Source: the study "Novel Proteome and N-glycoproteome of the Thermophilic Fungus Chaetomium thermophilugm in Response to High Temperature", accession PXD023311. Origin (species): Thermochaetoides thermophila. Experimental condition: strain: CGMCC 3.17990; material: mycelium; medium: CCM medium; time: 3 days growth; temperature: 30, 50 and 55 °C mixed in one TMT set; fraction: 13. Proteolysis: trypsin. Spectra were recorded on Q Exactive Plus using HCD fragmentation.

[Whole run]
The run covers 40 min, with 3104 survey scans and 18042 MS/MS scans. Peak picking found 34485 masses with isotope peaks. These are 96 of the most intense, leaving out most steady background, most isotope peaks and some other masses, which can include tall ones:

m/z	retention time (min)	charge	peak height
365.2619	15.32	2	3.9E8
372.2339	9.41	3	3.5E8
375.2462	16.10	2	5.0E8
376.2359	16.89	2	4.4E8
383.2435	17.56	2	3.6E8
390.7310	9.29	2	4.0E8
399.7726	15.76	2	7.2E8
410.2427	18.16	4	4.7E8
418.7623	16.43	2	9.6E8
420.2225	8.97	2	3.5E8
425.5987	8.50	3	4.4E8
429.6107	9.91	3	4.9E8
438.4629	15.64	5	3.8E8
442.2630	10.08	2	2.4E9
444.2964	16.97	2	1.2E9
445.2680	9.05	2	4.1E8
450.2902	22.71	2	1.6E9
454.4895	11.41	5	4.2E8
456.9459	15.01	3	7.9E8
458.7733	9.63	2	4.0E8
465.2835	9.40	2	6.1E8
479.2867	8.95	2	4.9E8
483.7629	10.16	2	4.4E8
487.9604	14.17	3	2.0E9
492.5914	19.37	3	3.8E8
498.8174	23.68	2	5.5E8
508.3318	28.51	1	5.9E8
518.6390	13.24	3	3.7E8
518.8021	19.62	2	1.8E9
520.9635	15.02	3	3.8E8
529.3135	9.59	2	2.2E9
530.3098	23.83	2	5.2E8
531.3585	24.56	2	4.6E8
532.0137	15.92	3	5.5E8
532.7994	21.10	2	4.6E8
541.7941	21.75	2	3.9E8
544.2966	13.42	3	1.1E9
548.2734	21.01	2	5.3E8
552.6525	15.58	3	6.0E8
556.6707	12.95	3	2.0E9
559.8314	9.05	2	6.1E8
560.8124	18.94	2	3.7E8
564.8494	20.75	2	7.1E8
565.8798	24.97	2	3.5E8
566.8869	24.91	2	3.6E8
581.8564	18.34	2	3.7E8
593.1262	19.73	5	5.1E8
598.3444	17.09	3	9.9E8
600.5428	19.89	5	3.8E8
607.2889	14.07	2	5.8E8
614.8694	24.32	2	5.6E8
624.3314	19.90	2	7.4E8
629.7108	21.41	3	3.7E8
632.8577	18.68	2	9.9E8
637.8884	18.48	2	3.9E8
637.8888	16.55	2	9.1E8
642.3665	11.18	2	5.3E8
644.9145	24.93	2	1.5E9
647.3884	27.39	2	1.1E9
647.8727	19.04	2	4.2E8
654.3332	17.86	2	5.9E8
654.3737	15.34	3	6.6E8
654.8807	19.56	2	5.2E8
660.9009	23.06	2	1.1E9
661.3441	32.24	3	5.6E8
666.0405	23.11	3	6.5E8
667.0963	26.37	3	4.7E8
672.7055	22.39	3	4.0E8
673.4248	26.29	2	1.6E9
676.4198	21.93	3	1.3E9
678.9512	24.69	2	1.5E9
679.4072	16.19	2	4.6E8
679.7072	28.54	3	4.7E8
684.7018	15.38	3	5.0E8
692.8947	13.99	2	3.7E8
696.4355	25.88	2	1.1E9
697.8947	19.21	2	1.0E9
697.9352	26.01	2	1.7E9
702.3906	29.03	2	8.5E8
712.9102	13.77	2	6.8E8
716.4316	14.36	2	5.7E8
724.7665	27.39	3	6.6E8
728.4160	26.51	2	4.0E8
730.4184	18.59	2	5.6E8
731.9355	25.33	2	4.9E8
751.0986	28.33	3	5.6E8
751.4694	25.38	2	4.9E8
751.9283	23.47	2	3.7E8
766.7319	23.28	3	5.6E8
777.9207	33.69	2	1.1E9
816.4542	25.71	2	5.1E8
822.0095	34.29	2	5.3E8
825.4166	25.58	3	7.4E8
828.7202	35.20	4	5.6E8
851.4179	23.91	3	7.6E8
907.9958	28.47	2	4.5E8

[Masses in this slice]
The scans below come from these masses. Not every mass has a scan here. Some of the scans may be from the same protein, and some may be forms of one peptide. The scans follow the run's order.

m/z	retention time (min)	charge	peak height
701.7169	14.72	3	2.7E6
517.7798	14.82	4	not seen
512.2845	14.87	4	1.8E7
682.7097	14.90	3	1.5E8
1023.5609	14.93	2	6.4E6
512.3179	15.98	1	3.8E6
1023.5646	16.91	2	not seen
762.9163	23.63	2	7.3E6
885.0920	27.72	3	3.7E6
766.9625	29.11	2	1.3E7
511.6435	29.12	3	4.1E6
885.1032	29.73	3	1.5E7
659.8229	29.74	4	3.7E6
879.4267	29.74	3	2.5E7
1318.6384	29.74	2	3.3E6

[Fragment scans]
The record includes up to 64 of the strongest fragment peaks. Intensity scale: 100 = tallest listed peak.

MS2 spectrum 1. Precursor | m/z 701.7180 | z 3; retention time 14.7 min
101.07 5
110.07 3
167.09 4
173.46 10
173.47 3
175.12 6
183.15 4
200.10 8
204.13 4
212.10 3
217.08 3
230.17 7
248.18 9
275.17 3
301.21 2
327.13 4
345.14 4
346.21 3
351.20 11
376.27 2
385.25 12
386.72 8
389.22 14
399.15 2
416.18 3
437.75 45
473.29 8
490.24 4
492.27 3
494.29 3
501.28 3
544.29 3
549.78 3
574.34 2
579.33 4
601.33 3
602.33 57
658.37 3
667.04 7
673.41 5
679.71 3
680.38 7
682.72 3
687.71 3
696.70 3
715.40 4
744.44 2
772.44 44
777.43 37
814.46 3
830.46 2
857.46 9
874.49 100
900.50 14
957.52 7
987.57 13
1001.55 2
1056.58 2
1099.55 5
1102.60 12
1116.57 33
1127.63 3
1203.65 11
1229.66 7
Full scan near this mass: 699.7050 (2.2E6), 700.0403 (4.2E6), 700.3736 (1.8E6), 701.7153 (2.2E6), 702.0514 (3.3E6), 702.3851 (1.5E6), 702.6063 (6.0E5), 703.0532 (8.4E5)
Best match: [TMT6plex]-AATEVAQTDLPPTH[Carbamidomethyl]PIR [probable]
Protein: Putative 14-3-3 protein (CTHT_0054410, G0SBQ5, Chaetomium thermophilum)
Explained peaks:
  101.07 immonium Q
  110.07 immonium H
  175.12 y1
  200.10 AQ internal
  217.08 TD internal
  230.17 intact tag
  301.21 b1
  327.13 QTD-H2O internal
  345.14 QTD internal
  385.25 y3
  389.22 y6++
  416.18 AQTD internal
  437.75 y7++
  473.29 b3
  490.24 PPTH[Carbamidomethyl] internal
  494.29 y8++
  544.29 y14+++
  574.34 a4
  579.33 y4
  602.33 b4
  680.38 y5
  744.44 a6
  772.44 b6
  777.43 y6
  857.46 y7-NH3
  874.49 y7
  900.50 b7
  987.57 y8
  1001.55 b8
  1099.55 b9-NH3
  1102.60 y9
  1116.57 b9
  1203.65 y10
  1229.66 b10

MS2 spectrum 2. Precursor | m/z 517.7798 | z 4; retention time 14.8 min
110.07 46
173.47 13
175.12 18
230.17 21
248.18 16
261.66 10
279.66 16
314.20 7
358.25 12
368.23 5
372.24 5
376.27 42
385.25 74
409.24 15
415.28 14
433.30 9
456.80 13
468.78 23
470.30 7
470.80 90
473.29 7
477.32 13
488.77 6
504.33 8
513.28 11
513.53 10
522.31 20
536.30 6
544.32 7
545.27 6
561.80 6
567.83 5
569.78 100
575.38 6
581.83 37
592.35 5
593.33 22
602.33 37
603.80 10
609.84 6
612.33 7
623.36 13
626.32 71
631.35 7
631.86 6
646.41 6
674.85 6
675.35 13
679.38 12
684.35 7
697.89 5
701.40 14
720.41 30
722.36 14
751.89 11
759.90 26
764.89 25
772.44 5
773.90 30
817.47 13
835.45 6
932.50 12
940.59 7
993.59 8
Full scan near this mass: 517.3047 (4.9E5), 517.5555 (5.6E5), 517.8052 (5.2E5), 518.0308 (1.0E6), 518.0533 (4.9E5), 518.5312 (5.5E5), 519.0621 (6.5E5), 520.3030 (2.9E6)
Against scan 1, this peptide measures about 35.04 Da lighter. The peaks in common include scan 1's b3, b4, b6, y1 and y3.
Best match: [TMT6plex]-AATEVAQTDLPPTHPIR with a sodium ion in place of a proton (+21.982 Da); the site is not settled [probable]
Protein: Putative 14-3-3 protein (CTHT_0054410, G0SBQ5, Chaetomium thermophilum)
Explained peaks:
  110.07 immonium H
  175.12 y1
  230.17 intact tag
  261.66 y4++
  368.23 y3-NH3
  372.24 b2
  385.25 y3
  409.24 y7++
  473.29 b3
  513.28 p-H2O++++
  513.53 p-NH3++++
  522.31 y4
  602.33 b4
  623.36 y5
  675.35 y12-H2O++
  684.35 y12++
  701.40 b5
  720.41 y6
  772.44 b6
  817.47 y7

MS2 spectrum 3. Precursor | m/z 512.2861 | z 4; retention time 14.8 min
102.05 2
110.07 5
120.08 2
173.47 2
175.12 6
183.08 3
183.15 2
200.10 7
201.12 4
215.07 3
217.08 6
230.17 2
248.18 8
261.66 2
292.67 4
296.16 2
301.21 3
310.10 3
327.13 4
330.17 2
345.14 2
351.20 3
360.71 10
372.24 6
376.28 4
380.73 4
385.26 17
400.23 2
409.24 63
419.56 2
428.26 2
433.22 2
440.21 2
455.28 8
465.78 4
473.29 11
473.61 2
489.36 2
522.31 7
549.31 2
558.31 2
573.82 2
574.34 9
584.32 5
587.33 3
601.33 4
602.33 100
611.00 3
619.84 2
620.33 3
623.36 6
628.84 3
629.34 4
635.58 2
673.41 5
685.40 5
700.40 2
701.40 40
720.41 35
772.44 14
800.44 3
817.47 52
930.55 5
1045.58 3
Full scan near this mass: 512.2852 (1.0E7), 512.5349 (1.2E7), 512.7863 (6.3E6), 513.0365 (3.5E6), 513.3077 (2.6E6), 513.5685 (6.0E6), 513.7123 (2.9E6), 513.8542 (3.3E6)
Relative to scan 1, this peptide measures about 57.02 Da lighter. Recurring here: scan 1's b1, b3, b4, b6, y1 and y3. Shifted by that mass, divided by the ion's charge: that scan's y4 to 522.31, y5 to 623.36, y6 to 720.41, y6++ to 360.71, y7 to 817.47.
Best match: [TMT6plex]-AATEVAQTDLPPTHPIR [confident]
Protein: Putative 14-3-3 protein (CTHT_0054410, G0SBQ5, Chaetomium thermophilum)
Explained peaks:
  102.05 immonium E
  110.07 immonium H
  175.12 y1
  200.10 AQ internal
  217.08 TD internal
  230.17 intact tag
  261.66 y4++
  296.16 PPT internal
  301.21 b1
  327.13 QTD-H2O internal
  330.17 TEV internal
  345.14 QTD internal
  360.71 y6++
  372.24 b2
  385.26 y3
  400.23 y7-H2O++
  409.24 y7++
  433.22 PPTH internal
  455.28 b3-H2O
  465.78 y8++
  473.29 b3
  522.31 y4
  573.82 y10++
  574.34 a4
  584.32 b4-H2O
  602.33 b4
  623.36 y5
  628.84 y11-H2O++
  629.34 y11-NH3++
  673.41 a5
  701.40 b5
  720.41 y6
  772.44 b6
  800.44 y7-NH3
  817.47 y7
  930.55 y8
  1045.58 y9

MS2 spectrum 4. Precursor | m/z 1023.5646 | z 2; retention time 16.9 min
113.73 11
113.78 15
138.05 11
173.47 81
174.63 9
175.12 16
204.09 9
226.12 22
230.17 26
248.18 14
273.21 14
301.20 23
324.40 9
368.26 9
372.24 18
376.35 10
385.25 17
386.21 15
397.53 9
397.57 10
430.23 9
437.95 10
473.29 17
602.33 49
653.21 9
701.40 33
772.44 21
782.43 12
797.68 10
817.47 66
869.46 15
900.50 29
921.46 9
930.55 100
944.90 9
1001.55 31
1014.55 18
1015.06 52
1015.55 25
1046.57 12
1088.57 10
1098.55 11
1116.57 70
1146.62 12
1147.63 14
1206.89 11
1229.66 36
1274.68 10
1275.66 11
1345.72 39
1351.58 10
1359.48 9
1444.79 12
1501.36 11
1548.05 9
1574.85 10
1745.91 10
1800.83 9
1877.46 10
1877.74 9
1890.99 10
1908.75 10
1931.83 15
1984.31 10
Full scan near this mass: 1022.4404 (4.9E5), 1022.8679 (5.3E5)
The same neutral mass as scan 3, in a different charge state, but 2 min later. Recurring here: scan 3's b3, b4, b5, b6, y1, y3, y7 and y8.
Best match: [TMT6plex]-AATEVAQTDLPPTHPIR [confident]
Protein: Putative 14-3-3 protein (CTHT_0054410, G0SBQ5, Chaetomium thermophilum)
Explained peaks:
  175.12 y1
  230.17 intact tag
  273.21 a1
  301.20 b1
  372.24 b2
  385.25 y3
  473.29 b3
  602.33 b4
  701.40 b5
  772.44 b6
  817.47 y7
  900.50 b7
  930.55 y8
  1001.55 b8
  1014.55 p-H2O++
  1088.57 a9
  1116.57 b9
  1146.62 y10
  1147.63 y10 isotope
  1229.66 b10
  1274.68 y11
  1345.72 y12
  1444.79 y13
  1745.91 y16

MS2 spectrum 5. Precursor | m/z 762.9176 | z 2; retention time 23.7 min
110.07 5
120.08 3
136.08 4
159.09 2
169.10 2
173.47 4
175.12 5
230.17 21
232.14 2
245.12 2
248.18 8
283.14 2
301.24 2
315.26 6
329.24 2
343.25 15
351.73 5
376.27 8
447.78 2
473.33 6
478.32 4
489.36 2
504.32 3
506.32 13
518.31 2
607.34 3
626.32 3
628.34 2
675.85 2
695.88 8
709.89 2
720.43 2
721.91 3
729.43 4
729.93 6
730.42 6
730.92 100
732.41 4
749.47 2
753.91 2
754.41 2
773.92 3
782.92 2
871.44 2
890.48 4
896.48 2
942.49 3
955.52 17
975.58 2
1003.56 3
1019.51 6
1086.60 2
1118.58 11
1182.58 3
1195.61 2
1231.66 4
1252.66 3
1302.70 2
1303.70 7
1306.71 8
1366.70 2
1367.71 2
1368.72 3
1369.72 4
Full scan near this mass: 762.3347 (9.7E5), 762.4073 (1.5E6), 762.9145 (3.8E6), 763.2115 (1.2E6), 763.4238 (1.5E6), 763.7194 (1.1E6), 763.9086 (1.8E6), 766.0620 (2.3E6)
Best match: [TMT6plex]-LYPEGTLM[Oxidation]LSR [confident]
Protein: V-type proton ATPase subunit (CTHT_0006530, G0RYF7, Chaetomium thermophilum)
Explained peaks:
  136.08 immonium Y
  175.12 y1
  230.17 intact tag
  245.12 y2-NH3
  315.26 a1
  343.25 b1
  478.32 a2
  506.32 b2
  729.43 y7-CH4SO
  730.92 p-CH4SO++
  732.41 b4
  753.91 p-H2O++
  754.41 p-NH3++
  890.48 b6
  955.52 y9-CH4SO
  1003.56 b7
  1019.51 y9
  1086.60 b8-CH4SO
  1118.58 y10-CH4SO
  1182.58 y10

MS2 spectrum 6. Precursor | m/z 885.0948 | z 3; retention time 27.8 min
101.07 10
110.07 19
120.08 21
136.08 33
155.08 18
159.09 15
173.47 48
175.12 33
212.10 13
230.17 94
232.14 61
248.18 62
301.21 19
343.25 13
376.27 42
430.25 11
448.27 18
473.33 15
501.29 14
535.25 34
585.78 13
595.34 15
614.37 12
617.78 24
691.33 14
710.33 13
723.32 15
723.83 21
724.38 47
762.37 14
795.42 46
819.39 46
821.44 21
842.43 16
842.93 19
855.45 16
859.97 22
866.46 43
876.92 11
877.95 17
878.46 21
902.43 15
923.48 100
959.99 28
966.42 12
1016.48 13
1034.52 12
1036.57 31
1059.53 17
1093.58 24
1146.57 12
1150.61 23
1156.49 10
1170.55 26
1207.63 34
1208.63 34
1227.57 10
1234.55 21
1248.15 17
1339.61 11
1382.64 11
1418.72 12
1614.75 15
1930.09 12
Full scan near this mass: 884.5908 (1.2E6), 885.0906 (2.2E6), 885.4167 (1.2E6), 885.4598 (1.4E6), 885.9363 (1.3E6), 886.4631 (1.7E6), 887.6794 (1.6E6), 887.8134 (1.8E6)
Best match: [TMT6plex]-AFFEAAGLGGGPGGPGNM[Oxidation]GGGLSTDGR picked at isotope +1 [confident]
Protein: V-type proton ATPase subunit (CTHT_0006530, G0RYF7, Chaetomium thermophilum)
Explained peaks:
  120.08 immonium F
  155.08 GP internal
  175.12 y1
  212.10 GGP internal
  230.17 intact tag
  232.14 y2
  301.21 b1
  448.27 b2
  535.25 y5
  585.78 y13-CH4SO++
  595.34 b3
  617.78 y13++
  691.33 y16-CH4SO++
  723.32 y16++
  723.83 y16++ isotope
  724.38 b4
  762.37 y8
  795.42 b5
  819.39 y9
  866.46 b6
  902.43 y10-CH4SO
  923.48 b7
  966.42 y10
  1016.48 y11-CH4SO
  1093.58 b9
  1150.61 b10
  1170.55 y13-CH4SO
  1207.63 b11
  1208.63 b11 isotope
  1227.57 y14-CH4SO
  1234.55 y13
  1418.72 b14

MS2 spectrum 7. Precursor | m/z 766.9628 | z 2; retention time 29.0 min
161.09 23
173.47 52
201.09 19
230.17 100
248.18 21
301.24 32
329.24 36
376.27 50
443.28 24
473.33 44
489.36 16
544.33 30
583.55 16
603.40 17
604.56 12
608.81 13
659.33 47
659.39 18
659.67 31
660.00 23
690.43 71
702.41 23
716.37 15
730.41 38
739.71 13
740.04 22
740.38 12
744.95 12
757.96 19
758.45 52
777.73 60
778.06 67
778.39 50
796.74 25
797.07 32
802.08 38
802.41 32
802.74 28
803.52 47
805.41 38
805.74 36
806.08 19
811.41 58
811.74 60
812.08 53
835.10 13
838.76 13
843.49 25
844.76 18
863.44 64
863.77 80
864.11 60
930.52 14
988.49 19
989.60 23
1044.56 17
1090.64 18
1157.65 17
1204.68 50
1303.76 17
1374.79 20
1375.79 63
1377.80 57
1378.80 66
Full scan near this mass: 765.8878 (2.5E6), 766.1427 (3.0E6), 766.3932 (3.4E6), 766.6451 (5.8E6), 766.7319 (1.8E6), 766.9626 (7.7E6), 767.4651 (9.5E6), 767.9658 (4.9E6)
Best match: [TMT6plex]-VNTWISNLK[TMT6plex] [confident]
Protein: Cyclin dependent-like protein (CTHT_0002560, G0RZD3, Chaetomium thermophilum)
Explained peaks:
  230.17 intact tag
  301.24 a1
  329.24 b1
  376.27 y1
  443.28 b2
  489.36 y2
  544.33 b3
  603.40 y3
  690.43 y4
  702.41 a4
  730.41 b4
  757.96 p-H2O++
  758.45 p-NH3++
  803.52 y5
  843.49 b5
  930.52 b6
  989.60 y6
  1044.56 b7
  1090.64 y7
  1157.65 b8
  1204.68 y8

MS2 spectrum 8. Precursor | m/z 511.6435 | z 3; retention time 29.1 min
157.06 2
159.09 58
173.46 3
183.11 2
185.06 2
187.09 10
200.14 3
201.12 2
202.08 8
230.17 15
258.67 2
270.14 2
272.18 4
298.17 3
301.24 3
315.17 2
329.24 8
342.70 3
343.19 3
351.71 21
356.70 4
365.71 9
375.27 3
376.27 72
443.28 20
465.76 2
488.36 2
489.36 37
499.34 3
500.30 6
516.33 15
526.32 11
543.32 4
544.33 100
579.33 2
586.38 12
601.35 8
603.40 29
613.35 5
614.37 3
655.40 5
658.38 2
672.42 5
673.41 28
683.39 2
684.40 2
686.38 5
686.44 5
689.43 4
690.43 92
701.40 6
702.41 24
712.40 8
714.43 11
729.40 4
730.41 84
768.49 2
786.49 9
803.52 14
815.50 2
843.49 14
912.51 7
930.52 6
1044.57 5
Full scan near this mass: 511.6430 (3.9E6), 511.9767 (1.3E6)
Same neutral mass as scan 7, at another charge and at about the same time. Recurring here: scan 7's b5, b6, b7, y1, y2, y3, y4 and y5.
Best match: [TMT6plex]-VNTWISNLK[TMT6plex] [confident]
Protein: Cyclin dependent-like protein (CTHT_0002560, G0RZD3, Chaetomium thermophilum)
Explained peaks:
  159.09 immonium W
  183.11 IS-H2O internal
  201.12 IS internal
  202.08 SN internal
  230.17 intact tag
  301.24 a1
  315.17 ISN internal
  329.24 b1
  376.27 y1
  443.28 b2
  489.36 y2
  516.33 a3
  526.32 b3-H2O
  544.33 b3
  586.38 y3-NH3
  603.40 y3
  672.42 y4-H2O
  673.41 y4-NH3
  690.43 y4
  702.41 a4
  712.40 b4-H2O
  730.41 b4
  786.49 y5-NH3
  803.52 y5
  815.50 a5
  843.49 b5
  912.51 b6-H2O
  930.52 b6
  1044.57 b7

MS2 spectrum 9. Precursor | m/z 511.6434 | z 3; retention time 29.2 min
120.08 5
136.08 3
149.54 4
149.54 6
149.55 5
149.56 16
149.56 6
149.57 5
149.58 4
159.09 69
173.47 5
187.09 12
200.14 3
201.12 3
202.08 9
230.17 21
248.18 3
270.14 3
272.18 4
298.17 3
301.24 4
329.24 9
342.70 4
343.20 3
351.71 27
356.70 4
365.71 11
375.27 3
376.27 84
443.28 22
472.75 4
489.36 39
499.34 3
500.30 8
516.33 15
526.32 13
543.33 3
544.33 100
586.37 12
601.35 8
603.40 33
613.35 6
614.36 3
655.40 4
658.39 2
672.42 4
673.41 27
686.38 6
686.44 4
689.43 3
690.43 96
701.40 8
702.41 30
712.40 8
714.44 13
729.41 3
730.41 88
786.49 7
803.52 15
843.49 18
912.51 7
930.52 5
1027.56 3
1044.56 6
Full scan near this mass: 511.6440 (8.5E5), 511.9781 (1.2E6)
The same precursor as scan 8 and at about the same time. Shared peaks include scan 8's b5, b6, b7, y1, y2, y3, y4 and y5.
Best match: [TMT6plex]-VNTWISNLK[TMT6plex] [confident]
Protein: Cyclin dependent-like protein (CTHT_0002560, G0RZD3, Chaetomium thermophilum)
Explained peaks:
  159.09 immonium W
  201.12 IS internal
  202.08 SN internal
  230.17 intact tag
  301.24 a1
  329.24 b1
  376.27 y1
  443.28 b2
  489.36 y2
  516.33 a3
  526.32 b3-H2O
  544.33 b3
  586.37 y3-NH3
  603.40 y3
  672.42 y4-H2O
  673.41 y4-NH3
  690.43 y4
  702.41 a4
  712.40 b4-H2O
  730.41 b4
  786.49 y5-NH3
  803.52 y5
  843.49 b5
  912.51 b6-H2O
  930.52 b6
  1044.56 b7

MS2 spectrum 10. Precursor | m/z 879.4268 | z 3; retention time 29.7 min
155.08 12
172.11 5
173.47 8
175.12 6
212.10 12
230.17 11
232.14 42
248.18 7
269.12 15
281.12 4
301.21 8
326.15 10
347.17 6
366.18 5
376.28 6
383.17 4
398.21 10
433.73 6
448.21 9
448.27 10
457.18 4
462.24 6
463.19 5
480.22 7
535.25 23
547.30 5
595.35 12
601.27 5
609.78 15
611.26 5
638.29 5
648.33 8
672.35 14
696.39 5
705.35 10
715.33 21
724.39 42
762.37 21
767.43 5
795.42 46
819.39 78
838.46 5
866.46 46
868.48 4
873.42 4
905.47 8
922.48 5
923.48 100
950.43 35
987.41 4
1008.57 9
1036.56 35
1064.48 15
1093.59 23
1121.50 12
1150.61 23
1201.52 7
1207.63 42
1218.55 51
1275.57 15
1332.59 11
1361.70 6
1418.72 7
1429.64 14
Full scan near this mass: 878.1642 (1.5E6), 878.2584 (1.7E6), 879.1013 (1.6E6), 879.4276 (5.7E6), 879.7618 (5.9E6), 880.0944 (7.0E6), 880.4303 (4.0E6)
Best match: [TMT6plex]-AFFEAAGLGGGPGGPGNMGGGLSTDGR [confident]
Protein: V-type proton ATPase subunit (CTHT_0006530, G0RYF7, Chaetomium thermophilum)
Explained peaks:
  155.08 GP internal
  175.12 y1
  212.10 GGP internal
  230.17 intact tag
  232.14 y2
  269.12 PGN internal
  301.21 b1
  326.15 GPGN internal
  347.17 y3
  366.18 PGGPG internal
  448.21 y4
  448.27 b2
  457.18 PGNMG internal
  480.22 PGGPGN internal
  535.25 y5
  595.35 b3
  601.27 y13-NH3++
  609.78 y13++
  638.29 y14++
  648.33 y6
  696.39 a4
  705.35 y7
  715.33 y16++
  724.39 b4
  762.37 y8
  767.43 a5
  795.42 b5
  819.39 y9
  838.46 a6
  866.46 b6
  873.42 p-H2O+++
  905.47 b7-H2O
  923.48 b7
  950.43 y10
  1008.57 a8
  1036.56 b8
  1064.48 y11
  1093.59 b9
  1121.50 y12
  1150.61 b10
  1201.52 y13-NH3
  1207.63 b11
  1218.55 y13
  1275.57 y14
  1332.59 y15
  1361.70 b13
  1418.72 b14
  1429.64 y16

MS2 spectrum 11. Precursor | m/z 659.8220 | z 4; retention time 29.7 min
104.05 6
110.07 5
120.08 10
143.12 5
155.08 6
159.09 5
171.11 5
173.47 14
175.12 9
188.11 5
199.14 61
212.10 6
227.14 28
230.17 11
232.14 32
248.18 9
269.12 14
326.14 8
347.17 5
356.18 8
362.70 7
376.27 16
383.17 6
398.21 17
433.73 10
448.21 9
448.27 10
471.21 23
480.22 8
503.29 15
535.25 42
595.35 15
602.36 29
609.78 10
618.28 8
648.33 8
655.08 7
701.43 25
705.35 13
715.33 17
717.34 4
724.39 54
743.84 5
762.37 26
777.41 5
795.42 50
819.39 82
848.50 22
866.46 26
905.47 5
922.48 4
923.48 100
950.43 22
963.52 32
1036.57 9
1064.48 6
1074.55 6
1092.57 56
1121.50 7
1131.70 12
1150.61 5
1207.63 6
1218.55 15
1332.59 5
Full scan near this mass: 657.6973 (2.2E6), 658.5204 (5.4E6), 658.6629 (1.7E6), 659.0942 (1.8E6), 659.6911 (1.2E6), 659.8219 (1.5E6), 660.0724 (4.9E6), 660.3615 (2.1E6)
The same neutral mass as scan 10, in a different charge state and at about the same time. Recurring here: scan 10's y9, y10, y11, y12, y13, y13++, y15 and y16++.
Best match: [TMT6plex]-AFFEAAGLGGGPGGPGNMGGGLSTDGR [confident]
Protein: V-type proton ATPase subunit (CTHT_0006530, G0RYF7, Chaetomium thermophilum)
Explained peaks:
  104.05 immonium M
  120.08 immonium F
  143.12 GL-CO internal
  155.08 GP internal
  171.11 GL internal
  175.12 y1
  212.10 GGP internal
  230.17 intact tag
  232.14 y2
  269.12 PGN internal
  326.14 GPGN internal
  347.17 y3
  448.21 y4
  448.27 b2
  480.22 PGGPGN internal
  535.25 y5
  595.35 b3
  609.78 y13++
  648.33 y6
  705.35 y7
  715.33 y16++
  724.39 b4
  743.84 y17++
  762.37 y8
  777.41 b5-H2O
  795.42 b5
  819.39 y9
  866.46 b6
  905.47 b7-H2O
  923.48 b7
  950.43 y10
  1036.57 b8
  1064.48 y11
  1121.50 y12
  1150.61 b10
  1207.63 b11
  1218.55 y13
  1332.59 y15

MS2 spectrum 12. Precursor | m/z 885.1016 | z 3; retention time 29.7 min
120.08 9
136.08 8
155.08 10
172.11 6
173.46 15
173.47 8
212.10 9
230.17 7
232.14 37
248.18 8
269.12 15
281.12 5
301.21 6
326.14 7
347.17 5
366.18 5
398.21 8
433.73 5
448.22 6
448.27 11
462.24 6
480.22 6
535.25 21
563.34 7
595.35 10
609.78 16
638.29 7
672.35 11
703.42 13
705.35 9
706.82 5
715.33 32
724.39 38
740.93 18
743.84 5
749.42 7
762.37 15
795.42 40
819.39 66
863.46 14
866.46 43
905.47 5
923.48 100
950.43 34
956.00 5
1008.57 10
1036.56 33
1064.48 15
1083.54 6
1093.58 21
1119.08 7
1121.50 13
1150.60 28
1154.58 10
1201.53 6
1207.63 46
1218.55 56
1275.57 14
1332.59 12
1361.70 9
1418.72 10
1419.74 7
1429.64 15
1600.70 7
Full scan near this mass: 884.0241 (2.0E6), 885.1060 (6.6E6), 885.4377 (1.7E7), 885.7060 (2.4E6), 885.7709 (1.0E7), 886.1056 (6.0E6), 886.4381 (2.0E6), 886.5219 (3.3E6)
Best match: [TMT6plex]-AFFEAAGLGGGP[Oxidation]GGPGNMGGGLSTDGR picked at isotope +1 [probable]
Protein: V-type proton ATPase subunit (CTHT_0006530, G0RYF7, Chaetomium thermophilum)
Explained peaks:
  120.08 immonium F
  155.08 GP internal
  212.10 GGP internal
  230.17 intact tag
  232.14 y2
  269.12 PGN internal
  301.21 b1
  326.14 GPGN internal
  347.17 y3
  448.22 y4
  448.27 b2
  535.25 y5
  609.78 y13++
  638.29 y14++
  705.35 y7
  724.39 b4
  762.37 y8
  795.42 b5
  819.39 y9
  866.46 b6
  905.47 b7-H2O
  923.48 b7
  950.43 y10
  1008.57 a8
  1036.56 b8
  1064.48 y11
  1093.58 b9
  1121.50 y12
  1150.60 b10
  1201.53 y13-NH3
  1207.63 b11
  1218.55 y13
  1275.57 y14
  1332.59 y15

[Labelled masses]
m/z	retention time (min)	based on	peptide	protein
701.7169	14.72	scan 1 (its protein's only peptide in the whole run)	[TMT6plex]-AATEVAQTDLPPTH[Carbamidomethyl]PIR	Putative 14-3-3 protein (G0SBQ5) (rests on one peptide)
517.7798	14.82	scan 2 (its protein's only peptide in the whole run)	[TMT6plex]-AATEVAQTDLPPTHPIR with a sodium ion in place of a proton (+21.982 Da) (unlocalised)	Putative 14-3-3 protein (G0SBQ5) (rests on one peptide)
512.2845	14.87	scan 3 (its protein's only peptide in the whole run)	[TMT6plex]-AATEVAQTDLPPTHPIR	Putative 14-3-3 protein (G0SBQ5) (rests on one peptide)
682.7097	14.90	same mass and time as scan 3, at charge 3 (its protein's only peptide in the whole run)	[TMT6plex]-AATEVAQTDLPPTHPIR	Putative 14-3-3 protein (G0SBQ5) (rests on one peptide)
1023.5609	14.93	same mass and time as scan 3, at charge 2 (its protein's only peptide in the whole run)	[TMT6plex]-AATEVAQTDLPPTHPIR	Putative 14-3-3 protein (G0SBQ5) (rests on one peptide)
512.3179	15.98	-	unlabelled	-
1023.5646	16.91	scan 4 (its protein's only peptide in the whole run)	[TMT6plex]-AATEVAQTDLPPTHPIR	Putative 14-3-3 protein (G0SBQ5) (rests on one peptide)
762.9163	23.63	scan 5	[TMT6plex]-LYPEGTLM[Oxidation]LSR	V-type proton ATPase subunit (G0RYF7)
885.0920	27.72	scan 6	[TMT6plex]-AFFEAAGLGGGPGGPGNM[Oxidation]GGGLSTDGR picked at isotope +1	V-type proton ATPase subunit (G0RYF7)
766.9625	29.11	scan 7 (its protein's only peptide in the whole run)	[TMT6plex]-VNTWISNLK[TMT6plex]	Cyclin dependent-like protein (G0RZD3) (rests on one peptide)
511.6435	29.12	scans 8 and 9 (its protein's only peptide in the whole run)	[TMT6plex]-VNTWISNLK[TMT6plex]	Cyclin dependent-like protein (G0RZD3) (rests on one peptide)
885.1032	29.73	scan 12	[TMT6plex]-AFFEAAGLGGGP[Oxidation]GGPGNMGGGLSTDGR picked at isotope +1	V-type proton ATPase subunit (G0RYF7)
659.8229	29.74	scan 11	[TMT6plex]-AFFEAAGLGGGPGGPGNMGGGLSTDGR	V-type proton ATPase subunit (G0RYF7)
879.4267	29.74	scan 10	[TMT6plex]-AFFEAAGLGGGPGGPGNMGGGLSTDGR	V-type proton ATPase subunit (G0RYF7)
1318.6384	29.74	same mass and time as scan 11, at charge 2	[TMT6plex]-AFFEAAGLGGGPGGPGNMGGGLSTDGR	V-type proton ATPase subunit (G0RYF7)

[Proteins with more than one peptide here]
- Scans 5, 6, 10, 11 and 12: 2 peptides of V-type proton ATPase subunit (CTHT_0006530, G0RYF7, Chaetomium thermophilum). These scans cover residues 247-257 and 276-302 of its 365 residues.